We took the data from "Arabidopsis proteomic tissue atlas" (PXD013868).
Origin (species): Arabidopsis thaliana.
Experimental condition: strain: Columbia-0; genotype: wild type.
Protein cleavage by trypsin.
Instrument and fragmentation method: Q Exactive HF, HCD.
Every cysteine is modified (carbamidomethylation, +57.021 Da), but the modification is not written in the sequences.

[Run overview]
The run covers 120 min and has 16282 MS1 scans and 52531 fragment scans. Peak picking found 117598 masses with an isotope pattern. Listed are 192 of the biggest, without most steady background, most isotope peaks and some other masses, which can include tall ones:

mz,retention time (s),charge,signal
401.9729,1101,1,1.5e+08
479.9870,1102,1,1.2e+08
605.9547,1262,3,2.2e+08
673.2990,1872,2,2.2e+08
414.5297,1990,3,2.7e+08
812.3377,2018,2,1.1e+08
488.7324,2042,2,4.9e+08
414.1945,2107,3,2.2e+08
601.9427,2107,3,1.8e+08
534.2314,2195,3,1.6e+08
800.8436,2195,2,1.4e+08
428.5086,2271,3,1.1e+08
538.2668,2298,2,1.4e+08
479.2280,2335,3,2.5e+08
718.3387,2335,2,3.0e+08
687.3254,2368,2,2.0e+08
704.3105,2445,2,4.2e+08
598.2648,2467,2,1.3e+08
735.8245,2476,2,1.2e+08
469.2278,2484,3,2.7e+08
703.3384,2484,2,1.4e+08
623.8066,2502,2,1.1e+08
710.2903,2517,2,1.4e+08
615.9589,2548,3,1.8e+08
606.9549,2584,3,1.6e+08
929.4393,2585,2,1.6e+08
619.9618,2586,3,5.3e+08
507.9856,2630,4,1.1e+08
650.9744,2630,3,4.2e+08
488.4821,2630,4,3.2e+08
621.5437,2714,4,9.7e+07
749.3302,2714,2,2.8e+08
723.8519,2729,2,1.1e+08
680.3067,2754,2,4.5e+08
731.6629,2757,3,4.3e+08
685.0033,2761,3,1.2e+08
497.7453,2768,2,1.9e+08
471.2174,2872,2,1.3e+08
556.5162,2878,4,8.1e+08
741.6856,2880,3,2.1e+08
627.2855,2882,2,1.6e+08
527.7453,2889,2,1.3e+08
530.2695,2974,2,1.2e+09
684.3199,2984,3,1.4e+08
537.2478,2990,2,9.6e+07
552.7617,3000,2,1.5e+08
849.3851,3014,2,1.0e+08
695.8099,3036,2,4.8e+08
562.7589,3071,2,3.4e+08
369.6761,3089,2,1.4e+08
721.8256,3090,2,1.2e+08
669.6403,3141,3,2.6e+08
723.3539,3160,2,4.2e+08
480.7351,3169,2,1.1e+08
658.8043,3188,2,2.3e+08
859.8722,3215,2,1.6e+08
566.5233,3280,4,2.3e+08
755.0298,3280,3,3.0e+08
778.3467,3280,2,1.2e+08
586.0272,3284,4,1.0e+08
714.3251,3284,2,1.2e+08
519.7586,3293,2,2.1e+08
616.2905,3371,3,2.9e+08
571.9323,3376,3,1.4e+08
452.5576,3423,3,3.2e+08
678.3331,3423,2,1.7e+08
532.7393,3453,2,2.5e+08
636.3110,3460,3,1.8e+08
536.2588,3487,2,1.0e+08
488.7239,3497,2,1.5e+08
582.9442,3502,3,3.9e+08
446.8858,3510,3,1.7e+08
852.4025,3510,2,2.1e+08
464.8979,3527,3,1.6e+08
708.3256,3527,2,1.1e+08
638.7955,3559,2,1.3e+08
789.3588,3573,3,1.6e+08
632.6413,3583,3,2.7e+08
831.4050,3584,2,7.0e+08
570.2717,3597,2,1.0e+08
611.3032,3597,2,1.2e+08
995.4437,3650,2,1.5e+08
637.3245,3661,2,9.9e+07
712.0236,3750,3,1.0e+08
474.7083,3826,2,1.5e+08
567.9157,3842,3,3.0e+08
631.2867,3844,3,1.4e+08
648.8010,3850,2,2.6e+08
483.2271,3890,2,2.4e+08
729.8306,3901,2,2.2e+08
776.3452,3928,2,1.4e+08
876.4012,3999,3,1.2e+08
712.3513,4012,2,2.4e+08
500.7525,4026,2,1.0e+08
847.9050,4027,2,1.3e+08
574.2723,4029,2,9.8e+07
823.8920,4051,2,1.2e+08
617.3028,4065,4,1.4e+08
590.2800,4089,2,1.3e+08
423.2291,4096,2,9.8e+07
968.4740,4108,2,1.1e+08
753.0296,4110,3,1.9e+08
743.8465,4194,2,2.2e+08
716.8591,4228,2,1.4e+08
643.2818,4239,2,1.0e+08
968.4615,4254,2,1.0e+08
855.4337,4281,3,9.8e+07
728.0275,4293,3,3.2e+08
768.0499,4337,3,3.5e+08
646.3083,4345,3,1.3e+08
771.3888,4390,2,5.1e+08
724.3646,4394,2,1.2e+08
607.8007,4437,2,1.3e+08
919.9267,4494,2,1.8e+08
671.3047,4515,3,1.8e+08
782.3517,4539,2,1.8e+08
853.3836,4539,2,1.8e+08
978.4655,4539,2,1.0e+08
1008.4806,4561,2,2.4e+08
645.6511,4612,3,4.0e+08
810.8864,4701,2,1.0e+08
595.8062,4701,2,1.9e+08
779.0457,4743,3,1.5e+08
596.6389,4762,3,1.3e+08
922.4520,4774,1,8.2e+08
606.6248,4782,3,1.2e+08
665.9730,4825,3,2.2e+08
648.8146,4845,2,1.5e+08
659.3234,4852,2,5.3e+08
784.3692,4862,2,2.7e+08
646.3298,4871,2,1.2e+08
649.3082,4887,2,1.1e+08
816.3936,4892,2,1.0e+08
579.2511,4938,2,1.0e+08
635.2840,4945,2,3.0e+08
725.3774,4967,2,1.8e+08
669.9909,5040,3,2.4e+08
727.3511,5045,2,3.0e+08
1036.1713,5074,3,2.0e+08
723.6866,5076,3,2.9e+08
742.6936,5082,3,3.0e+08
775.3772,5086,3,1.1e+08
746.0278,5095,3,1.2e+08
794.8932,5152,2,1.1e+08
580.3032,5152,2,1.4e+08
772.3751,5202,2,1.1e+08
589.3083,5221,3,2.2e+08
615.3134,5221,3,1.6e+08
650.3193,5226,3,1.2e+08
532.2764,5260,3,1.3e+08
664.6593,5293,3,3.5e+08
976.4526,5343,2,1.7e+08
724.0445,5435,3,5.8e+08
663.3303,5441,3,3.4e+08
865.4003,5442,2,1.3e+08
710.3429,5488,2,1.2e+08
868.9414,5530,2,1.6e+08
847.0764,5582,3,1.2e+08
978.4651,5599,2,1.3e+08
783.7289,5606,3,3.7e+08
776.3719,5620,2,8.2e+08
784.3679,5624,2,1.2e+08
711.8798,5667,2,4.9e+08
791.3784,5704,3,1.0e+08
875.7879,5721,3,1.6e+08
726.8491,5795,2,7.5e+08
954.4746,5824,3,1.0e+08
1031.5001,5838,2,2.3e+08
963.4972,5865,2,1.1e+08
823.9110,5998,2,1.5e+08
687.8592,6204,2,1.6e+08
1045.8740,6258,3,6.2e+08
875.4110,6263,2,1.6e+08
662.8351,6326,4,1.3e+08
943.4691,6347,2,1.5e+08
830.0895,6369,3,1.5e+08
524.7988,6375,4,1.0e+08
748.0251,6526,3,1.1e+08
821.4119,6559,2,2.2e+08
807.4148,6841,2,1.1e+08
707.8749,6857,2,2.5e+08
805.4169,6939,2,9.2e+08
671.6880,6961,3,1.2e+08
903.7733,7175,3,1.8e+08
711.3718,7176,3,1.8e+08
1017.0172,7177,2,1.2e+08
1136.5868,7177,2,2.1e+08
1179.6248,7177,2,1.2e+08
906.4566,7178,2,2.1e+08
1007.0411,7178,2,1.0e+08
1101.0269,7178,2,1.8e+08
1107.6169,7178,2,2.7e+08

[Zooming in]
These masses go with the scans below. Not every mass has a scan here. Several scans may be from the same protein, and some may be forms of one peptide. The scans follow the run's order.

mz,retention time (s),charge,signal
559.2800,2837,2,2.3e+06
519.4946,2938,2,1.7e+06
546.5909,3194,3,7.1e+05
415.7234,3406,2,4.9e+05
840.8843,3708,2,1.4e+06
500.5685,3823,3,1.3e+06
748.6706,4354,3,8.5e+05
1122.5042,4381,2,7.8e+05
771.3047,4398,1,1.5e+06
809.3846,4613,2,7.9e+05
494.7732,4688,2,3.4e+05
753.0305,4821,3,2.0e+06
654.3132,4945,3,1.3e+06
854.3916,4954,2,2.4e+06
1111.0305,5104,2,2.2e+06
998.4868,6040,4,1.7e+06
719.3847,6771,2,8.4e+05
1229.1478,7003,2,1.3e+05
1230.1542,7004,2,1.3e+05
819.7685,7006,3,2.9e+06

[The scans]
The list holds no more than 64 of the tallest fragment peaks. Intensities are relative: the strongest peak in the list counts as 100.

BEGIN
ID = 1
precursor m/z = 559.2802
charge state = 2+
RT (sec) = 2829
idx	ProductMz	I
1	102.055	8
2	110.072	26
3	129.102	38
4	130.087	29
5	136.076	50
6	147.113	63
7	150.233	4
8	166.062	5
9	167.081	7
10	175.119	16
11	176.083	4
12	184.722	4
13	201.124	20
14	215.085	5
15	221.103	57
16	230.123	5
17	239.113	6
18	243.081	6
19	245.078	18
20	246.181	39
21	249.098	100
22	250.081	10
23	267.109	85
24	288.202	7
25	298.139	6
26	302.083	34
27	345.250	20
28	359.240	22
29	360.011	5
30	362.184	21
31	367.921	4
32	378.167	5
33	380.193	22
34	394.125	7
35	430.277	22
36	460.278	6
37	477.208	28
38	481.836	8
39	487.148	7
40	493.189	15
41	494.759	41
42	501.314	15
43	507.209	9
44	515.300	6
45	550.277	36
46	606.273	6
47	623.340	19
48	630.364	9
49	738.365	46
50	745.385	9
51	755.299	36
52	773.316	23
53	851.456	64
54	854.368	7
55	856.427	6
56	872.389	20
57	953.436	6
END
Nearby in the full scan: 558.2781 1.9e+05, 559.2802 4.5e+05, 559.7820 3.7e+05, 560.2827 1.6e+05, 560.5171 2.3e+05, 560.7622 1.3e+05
Plausible peptides: {"EHLDYDVVK": "99%"}
Marked peaks: 102.055 = a1; 110.072 = H immonium; 129.102 = y1-H2O; 130.087 = y1-NH3; 136.076 = Y immonium; 147.113 = y1; 239.113 = a2; 246.181 = y2; 249.098 = b2-H2O; 267.109 = b2; 345.250 = y3; 362.184 = b3-H2O; 378.167 = int YDV; 380.193 = b3; 394.125 = int DYD; 460.278 = y4; 477.208 = b4-H2O; 494.759 = y8++; 507.209 = int LDYD; 550.277 = prec-H2O++; 623.340 = y5; 738.365 = y6; 755.299 = b6-H2O; 773.316 = b6; 851.456 = y7; 854.368 = b7-H2O; 953.436 = b8-H2O

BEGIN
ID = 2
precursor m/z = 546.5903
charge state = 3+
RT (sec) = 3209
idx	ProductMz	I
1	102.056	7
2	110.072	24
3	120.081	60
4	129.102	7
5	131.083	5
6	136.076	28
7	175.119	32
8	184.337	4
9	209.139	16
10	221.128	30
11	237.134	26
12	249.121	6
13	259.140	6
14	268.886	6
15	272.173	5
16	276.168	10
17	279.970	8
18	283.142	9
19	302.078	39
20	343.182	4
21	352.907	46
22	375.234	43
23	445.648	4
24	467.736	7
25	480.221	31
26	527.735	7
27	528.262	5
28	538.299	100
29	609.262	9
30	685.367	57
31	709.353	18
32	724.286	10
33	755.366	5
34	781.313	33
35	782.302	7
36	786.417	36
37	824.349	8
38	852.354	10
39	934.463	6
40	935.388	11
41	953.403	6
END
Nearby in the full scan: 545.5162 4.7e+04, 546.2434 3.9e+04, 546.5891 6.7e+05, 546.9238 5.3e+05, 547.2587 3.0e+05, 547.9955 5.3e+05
Plausible peptides: {"HVNEEDGATFYVTR": "99%"}
Marked peaks: 102.056 = E immonium; 110.072 = H immonium; 120.081 = F immonium; 136.076 = Y immonium; 175.119 = y1; 209.139 = a2; 221.128 = int TF-CO; 237.134 = b2; 249.121 = int TF; 259.140 = y2-NH3; 276.168 = y2; 343.182 = y5++; 375.234 = y3; 480.221 = b4; 538.299 = y4; 609.262 = b5; 685.367 = y5; 724.286 = b6; 781.313 = b7; 786.417 = y6; 824.349 = a8; 852.354 = b8; 935.388 = b9-H2O; 953.403 = b9

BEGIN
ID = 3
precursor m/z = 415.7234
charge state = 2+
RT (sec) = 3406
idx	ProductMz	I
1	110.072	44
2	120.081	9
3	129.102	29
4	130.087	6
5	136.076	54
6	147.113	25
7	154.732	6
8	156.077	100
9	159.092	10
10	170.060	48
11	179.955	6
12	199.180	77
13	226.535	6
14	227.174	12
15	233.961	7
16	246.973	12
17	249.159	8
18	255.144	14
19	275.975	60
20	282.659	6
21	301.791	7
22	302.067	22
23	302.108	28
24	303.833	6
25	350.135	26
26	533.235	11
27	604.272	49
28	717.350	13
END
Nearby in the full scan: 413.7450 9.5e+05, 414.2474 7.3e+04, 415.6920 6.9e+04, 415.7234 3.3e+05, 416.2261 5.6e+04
Plausible peptides: {"LLADYVH": "85%", "ILADYVH": "10%"}
Marked peaks, assuming the first: 110.072 = H immonium; 136.076 = Y immonium; 156.077 = y1; 199.180 = a2; 227.174 = b2; 255.144 = y2; 350.135 = int ADY; 533.235 = y4; 604.272 = y5; 717.350 = y6

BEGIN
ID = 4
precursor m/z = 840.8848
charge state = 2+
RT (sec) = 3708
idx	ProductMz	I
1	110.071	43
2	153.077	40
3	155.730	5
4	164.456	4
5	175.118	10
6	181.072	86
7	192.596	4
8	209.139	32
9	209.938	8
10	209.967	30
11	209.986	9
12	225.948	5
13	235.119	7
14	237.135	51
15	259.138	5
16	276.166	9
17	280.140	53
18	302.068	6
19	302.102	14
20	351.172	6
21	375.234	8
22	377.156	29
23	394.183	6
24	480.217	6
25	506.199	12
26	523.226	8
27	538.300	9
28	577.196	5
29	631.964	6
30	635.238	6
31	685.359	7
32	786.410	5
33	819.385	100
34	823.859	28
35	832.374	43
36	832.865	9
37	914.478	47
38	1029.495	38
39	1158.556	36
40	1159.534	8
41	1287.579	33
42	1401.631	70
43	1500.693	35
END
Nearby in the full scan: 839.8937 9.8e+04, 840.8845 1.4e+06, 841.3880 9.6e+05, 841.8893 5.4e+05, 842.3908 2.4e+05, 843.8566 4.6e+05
Compared with scan 2, the neutral mass is about 43.01 Da heavier. Recurring here: scan 2's y1, y2, y3, y4, y5 and y6. Shifted by that mass: that scan's b2 to 280.140, b4 to 523.226.
Plausible peptides: {"(carb)-HVNEEDGATFYVTR": "90%"}
Marked peaks: 110.071 = H immonium; 153.077 = a1; 175.118 = y1; 181.072 = b1; 259.138 = y2-NH3; 276.166 = y2; 280.140 = b2; 375.234 = y3; 377.156 = b3-NH3; 394.183 = b3; 506.199 = b4-NH3; 523.226 = b4; 538.300 = y4; 635.238 = b5-NH3; 685.359 = y5; 786.410 = y6; 832.374 = prec-NH3++; 914.478 = y8; 1029.495 = y9; 1158.556 = y10; 1287.579 = y11; 1401.631 = y12; 1500.693 = y13

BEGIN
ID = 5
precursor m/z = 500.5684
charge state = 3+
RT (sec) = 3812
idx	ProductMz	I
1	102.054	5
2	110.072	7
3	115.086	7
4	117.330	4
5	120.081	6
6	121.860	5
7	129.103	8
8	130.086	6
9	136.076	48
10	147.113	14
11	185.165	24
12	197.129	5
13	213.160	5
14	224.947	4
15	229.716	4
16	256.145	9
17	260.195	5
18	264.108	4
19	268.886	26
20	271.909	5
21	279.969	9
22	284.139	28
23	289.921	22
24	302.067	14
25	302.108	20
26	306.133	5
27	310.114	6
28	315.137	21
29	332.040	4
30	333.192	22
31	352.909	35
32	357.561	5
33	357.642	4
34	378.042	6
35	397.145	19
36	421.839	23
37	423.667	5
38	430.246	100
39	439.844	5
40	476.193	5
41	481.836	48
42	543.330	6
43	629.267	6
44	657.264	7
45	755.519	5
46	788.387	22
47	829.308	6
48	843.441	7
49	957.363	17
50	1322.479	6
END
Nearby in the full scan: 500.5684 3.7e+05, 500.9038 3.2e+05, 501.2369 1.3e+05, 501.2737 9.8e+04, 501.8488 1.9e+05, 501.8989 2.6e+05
Plausible peptides: {"DGHSPYGDQIPWK": "99%"}
Marked peaks: 110.072 = H immonium; 129.103 = y1-H2O; 130.086 = y1-NH3; 136.076 = Y immonium; 147.113 = y1; 310.114 = b3; 333.192 = y2; 357.642 = b7++; 397.145 = b4; 430.246 = y3; 476.193 = b5-H2O; 543.330 = y4; 629.267 = a6; 657.264 = b6; 829.308 = b8; 843.441 = y7; 957.363 = b9

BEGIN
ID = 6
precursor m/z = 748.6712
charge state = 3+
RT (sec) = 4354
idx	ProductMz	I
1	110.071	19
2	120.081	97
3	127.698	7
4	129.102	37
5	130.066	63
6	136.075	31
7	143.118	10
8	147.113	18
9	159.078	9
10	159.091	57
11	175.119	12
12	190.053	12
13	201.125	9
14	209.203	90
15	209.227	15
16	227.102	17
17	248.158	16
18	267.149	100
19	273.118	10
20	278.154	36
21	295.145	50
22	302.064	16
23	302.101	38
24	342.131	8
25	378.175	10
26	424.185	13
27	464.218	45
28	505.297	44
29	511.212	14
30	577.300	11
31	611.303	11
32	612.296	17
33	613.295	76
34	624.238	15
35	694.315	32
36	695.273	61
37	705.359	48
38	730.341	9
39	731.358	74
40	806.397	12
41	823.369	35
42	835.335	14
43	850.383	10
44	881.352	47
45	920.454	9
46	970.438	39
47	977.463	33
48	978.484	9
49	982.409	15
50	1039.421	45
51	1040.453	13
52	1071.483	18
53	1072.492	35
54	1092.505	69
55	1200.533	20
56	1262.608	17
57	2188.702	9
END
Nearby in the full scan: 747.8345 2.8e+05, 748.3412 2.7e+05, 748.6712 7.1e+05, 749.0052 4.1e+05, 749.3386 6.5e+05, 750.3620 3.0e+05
Plausible peptides: {"HAN(deam)GENAWTGIDGNTGAIADMK": "75%", "HANGEN(deam)AWTGIDGNTGAIADMK": "15%"}
Marked peaks, assuming the first: 110.071 = H immonium; 129.102 = y1-H2O; 147.113 = y1; 159.091 = W immonium; 273.118 = int GNT; 278.154 = y2; 464.218 = y4; 511.212 = b10-H2O++; 577.300 = y5; 624.238 = b6; 695.273 = b7; 705.359 = y7; 806.397 = y8; 881.352 = b8; 920.454 = y9; 977.463 = y10; 982.409 = b9; 1039.421 = b10; 1040.453 = b21-H2O++; 1092.505 = y11; 1262.608 = y13

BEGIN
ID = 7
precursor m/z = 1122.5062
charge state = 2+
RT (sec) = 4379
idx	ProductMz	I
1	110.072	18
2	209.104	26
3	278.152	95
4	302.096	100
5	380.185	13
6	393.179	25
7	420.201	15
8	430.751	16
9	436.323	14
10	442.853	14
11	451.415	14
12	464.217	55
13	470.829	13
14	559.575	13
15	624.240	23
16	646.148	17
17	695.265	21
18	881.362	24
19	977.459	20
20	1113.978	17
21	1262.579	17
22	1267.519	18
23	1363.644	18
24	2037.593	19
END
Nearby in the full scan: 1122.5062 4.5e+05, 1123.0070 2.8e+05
Plausible peptides: {"HAN(deam)GENAWTGIDGNTGAIADMK": "65%", "HANGEN(deam)AWTGIDGNTGAIADMK": "20%"}
Marked peaks, assuming the first: 110.072 = H immonium; 209.104 = b2; 278.152 = y2; 302.096 = int N(deam)GE; 393.179 = y3; 464.217 = y4; 624.240 = b6; 695.265 = b7; 881.362 = b8; 977.459 = y10; 1113.978 = prec-NH3++; 1267.519 = b12; 1363.644 = y14

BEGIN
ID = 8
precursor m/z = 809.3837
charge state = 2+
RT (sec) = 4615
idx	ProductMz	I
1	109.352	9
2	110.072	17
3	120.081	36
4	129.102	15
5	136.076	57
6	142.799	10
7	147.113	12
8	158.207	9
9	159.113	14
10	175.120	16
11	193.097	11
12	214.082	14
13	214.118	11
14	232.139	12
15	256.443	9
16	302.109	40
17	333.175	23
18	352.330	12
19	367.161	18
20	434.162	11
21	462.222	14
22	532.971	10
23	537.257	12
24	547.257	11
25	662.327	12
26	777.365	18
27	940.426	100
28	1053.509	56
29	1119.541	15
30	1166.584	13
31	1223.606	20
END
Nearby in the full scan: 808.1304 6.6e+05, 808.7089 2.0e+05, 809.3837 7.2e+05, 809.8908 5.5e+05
Plausible peptides: {"SSGYGLIYDTVEN(deam)AK": "95%"}
Marked peaks: 129.102 = y1-H2O; 136.076 = Y immonium; 147.113 = y1; 214.082 = b3-H2O; 333.175 = y3; 434.162 = b5-H2O; 462.222 = y4; 547.257 = b6-H2O; 662.327 = y6; 777.365 = y7; 940.426 = y8; 1053.509 = y9; 1166.584 = y10; 1223.606 = y11

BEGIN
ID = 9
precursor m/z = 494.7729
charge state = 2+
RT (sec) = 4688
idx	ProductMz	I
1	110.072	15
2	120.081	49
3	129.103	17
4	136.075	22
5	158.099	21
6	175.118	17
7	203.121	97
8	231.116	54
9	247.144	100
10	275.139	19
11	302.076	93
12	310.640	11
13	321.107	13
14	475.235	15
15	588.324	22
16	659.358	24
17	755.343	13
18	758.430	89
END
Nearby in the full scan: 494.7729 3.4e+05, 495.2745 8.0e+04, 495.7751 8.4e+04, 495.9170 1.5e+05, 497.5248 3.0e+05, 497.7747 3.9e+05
Plausible peptides: {"MVVALWNR": "99%"}
Marked peaks: 175.118 = y1; 203.121 = a2; 231.116 = b2; 475.235 = y3; 588.324 = y4; 659.358 = y5; 758.430 = y6

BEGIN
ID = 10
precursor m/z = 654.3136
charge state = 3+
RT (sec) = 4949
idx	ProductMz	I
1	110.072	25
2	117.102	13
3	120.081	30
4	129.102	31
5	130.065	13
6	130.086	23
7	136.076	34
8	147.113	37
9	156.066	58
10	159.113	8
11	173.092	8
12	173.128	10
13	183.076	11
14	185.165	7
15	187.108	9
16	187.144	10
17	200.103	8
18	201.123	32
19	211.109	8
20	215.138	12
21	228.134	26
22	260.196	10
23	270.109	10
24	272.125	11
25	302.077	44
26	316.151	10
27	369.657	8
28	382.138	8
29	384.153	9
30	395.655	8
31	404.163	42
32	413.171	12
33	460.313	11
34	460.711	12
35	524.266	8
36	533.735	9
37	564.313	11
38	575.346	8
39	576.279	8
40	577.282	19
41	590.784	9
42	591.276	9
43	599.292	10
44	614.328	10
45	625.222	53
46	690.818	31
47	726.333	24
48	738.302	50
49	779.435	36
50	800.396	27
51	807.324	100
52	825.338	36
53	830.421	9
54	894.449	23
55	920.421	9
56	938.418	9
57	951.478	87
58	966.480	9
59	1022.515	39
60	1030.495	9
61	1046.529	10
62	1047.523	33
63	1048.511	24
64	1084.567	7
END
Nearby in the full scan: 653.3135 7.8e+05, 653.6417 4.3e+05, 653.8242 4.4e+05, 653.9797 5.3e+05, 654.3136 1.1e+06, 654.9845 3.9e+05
Plausible peptides: unknown

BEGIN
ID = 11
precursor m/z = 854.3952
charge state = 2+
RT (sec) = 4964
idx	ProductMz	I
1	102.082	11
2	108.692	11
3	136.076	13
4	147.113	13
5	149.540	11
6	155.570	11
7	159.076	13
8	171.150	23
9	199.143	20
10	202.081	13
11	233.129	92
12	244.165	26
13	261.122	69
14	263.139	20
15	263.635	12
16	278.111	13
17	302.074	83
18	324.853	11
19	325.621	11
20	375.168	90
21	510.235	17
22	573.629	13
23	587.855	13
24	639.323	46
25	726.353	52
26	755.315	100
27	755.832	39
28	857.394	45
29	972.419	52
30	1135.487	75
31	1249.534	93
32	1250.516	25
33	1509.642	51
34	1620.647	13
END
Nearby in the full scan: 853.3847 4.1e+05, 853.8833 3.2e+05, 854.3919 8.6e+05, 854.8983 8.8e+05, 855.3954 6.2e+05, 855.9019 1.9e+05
Plausible peptides: {"VVPYNYDMSPYGFR": "99%"}
Marked peaks: 136.076 = Y immonium; 171.150 = a2; 199.143 = b2; 233.129 = int PY-CO; 261.122 = int PY; 278.111 = int YN; 375.168 = int PYN; 639.323 = y5; 726.353 = y6; 755.315 = y12++; 857.394 = y7; 972.419 = y8; 1135.487 = y9; 1249.534 = y10; 1509.642 = y12

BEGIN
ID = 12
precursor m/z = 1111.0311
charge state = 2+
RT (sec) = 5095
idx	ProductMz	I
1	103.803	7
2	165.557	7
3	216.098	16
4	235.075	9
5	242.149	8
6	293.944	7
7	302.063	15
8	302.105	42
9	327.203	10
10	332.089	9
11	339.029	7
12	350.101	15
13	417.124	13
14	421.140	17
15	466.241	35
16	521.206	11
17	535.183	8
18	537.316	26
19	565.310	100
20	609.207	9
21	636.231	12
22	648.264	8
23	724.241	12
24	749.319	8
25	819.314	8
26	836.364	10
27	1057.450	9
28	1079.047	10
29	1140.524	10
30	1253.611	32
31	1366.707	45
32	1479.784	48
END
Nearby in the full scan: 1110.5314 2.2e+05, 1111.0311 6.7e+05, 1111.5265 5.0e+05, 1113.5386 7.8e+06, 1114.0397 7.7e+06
Plausible peptides: {"LQSHVPEGYELLIDSM(ox)ANTS as its M+1 isotope": "90%"}
Marked peaks: 216.098 = int QS; 235.075 = int SM(ox); 242.149 = b2; 332.089 = int DSM(ox)-H2O; 350.101 = int DSM(ox); 421.140 = int DSM(ox)A; 466.241 = b4; 521.206 = y5-H2O; 537.316 = a5; 565.310 = b5; 609.207 = y6-NH3; 724.241 = y7-NH3; 1140.524 = b10; 1253.611 = b11; 1366.707 = b12; 1479.784 = b13

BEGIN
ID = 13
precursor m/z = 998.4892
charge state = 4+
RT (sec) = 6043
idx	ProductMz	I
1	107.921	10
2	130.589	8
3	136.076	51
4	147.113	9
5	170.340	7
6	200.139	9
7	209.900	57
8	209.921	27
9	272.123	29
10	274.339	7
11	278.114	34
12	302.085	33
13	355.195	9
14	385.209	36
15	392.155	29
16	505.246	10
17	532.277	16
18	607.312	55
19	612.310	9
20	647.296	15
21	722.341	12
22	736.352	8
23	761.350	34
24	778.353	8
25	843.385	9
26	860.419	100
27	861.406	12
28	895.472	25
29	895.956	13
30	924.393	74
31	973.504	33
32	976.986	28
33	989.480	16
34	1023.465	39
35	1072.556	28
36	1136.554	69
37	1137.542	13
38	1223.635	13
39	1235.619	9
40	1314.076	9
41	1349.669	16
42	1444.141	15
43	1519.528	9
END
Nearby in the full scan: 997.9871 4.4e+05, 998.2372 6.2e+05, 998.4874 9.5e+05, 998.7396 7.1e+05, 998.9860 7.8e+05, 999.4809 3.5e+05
Plausible peptides: {"YNNLSATILIDQGENDQFYPDQLLPSKFEEACKK as its M+2 isotope": "50%"}
Marked peaks: 136.076 = Y immonium; 147.113 = y1; 278.114 = b2; 392.155 = b3; 505.246 = b4; 612.310 = y10++; 860.419 = b8-NH3; 895.472 = y15++; 973.504 = b9-NH3; 976.986 = y16++

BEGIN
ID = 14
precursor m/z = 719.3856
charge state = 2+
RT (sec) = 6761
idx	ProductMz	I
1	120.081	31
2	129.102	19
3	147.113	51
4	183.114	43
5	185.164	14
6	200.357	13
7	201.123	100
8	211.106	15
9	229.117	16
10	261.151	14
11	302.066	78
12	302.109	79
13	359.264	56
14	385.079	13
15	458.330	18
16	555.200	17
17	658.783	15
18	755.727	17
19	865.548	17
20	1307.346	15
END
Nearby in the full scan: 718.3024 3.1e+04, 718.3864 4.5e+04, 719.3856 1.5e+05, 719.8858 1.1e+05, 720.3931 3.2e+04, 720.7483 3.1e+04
Plausible peptides: {"EVDNDFFLVLVK": "90%"}
Marked peaks: 120.081 = F immonium; 129.102 = y1-H2O; 147.113 = y1; 201.123 = a2; 211.106 = b2-H2O; 229.117 = b2; 359.264 = y3; 458.330 = y4; 555.200 = b5-H2O; 865.548 = y7

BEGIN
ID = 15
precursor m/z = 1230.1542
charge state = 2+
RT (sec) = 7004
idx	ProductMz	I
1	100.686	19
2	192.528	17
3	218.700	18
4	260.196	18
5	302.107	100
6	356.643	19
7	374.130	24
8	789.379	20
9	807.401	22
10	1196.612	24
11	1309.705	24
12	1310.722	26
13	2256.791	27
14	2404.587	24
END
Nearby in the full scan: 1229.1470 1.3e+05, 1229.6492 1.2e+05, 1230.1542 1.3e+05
Plausible peptides: {"EYTLSNVEVLLAAQLHAESELK as its M+2 isotope": "60%"}
Marked peaks: 260.196 = y2; 789.379 = b7-H2O; 807.401 = b7; 1196.612 = y11; 1309.705 = y12

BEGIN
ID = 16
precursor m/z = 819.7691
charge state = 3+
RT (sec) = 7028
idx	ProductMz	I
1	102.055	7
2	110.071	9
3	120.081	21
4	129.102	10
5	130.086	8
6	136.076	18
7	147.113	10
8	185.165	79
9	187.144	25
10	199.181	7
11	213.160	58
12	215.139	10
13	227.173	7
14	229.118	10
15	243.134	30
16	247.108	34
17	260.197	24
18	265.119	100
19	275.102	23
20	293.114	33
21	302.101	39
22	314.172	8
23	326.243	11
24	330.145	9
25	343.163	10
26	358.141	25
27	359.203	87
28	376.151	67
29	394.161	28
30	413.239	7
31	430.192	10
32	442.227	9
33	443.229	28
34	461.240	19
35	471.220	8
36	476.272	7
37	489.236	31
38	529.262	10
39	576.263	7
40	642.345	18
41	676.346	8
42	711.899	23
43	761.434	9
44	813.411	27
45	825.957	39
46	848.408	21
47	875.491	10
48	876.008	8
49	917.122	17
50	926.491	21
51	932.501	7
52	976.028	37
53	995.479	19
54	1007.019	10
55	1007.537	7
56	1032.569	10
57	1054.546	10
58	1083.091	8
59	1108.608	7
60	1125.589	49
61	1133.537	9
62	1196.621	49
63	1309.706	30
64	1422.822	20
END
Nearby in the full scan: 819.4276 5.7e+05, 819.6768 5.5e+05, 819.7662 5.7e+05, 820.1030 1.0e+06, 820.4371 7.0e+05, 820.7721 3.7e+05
Plausible peptides: {"EYTLSNVEVLLAAQLHAESELK": "99%"}
Marked peaks: 102.055 = a1; 110.071 = H immonium; 129.102 = y1-H2O; 130.086 = y1-NH3; 136.076 = Y immonium; 147.113 = y1; 185.165 = int VL-CO; 187.144 = int TL-CO; 199.181 = int LL-CO; 213.160 = int VL; 215.139 = int TL; 227.173 = int LL; 229.118 = int VE; 243.134 = int EL; 260.197 = y2; 265.119 = a2; 275.102 = b2-H2O; 293.114 = b2; 326.243 = int VLL; 343.163 = int NVE; 376.151 = b3-H2O; 394.161 = b3; 430.192 = int SNVE; 442.227 = int NVEV; 476.272 = y4; 489.236 = b4-H2O; 576.263 = b5-H2O; 676.346 = y6; 711.899 = y13++; 761.434 = y14++; 813.411 = y7; 825.957 = y15++; 875.491 = y16++; 926.491 = y8; 932.501 = y17++; 976.028 = y18++; 1032.569 = y19++; 1054.546 = y9; 1083.091 = y20++; 1125.589 = y10; 1196.621 = y11; 1309.706 = y12

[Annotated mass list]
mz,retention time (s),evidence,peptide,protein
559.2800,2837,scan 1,EHLDYDVVK,At3g57940
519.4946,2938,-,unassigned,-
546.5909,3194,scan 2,HVNEEDGATFYVTR,Uncharacterized protein (A0A178VJL9)
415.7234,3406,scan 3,LLADYVH,AGAL3 (or a close relative)
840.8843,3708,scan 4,(carb)-HVNEEDGATFYVTR,Uncharacterized protein (A0A178VJL9)
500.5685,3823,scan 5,DGHSPYGDQIPWK,At3g57940
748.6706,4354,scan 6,HAN(deam)GENAWTGIDGNTGAIADMK (site uncertain),CCT3
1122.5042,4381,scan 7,HAN(deam)GENAWTGIDGNTGAIADMK (site uncertain),CCT3
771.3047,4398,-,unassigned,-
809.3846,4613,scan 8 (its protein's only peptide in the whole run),SSGYGLIYDTVEN(deam)AK,RPS24B (rests on one peptide)
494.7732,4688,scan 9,MVVALWNR,AGAL3
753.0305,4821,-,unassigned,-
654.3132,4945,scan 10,unassigned,-
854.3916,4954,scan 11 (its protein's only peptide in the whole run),VVPYNYDMSPYGFR,hypothetical protein (A0A7G2FGS2) (rests on one peptide)
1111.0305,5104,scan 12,LQSHVPEGYELLIDSM(ox)ANTS as its M+1 isotope,At3g63000
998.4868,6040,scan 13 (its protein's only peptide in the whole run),YNNLSATILIDQGENDQFYPDQLLPSKFEEACKK as its M+2 isotope (uncertain),"SFGH, if the peptide is right (rests on one peptide)"
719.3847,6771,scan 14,EVDNDFFLVLVK,At3g63000
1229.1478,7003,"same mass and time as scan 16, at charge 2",EYTLSNVEVLLAAQLHAESELK,At3g63000
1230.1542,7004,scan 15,EYTLSNVEVLLAAQLHAESELK as its M+2 isotope (uncertain),"At3g63000, if the peptide is right"
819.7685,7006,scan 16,EYTLSNVEVLLAAQLHAESELK,At3g63000

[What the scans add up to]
- Scans 1 and 5: 2 peptides of RNA cytidine acetyltransferase 2 (At3g57940, Q9M2Q4). These scans cover residues 336-344 and 584-596 of its 1028 residues.
- Scans 3 and 9: 2 peptides of Alpha-galactosidase 3 (AGAL3, Q8VXZ7). These scans cover residues 142-148 and 365-372 of its 437 residues. 1 of the peptides could also come from a close relative.
- Scans 12, 14 and 16: 3 peptides of NPL4-like protein 1 (At3g63000, Q9LYC2). These scans cover residues 225-246, 313-324 and 394-413 of its 413 residues. Scan 15 may belong here too.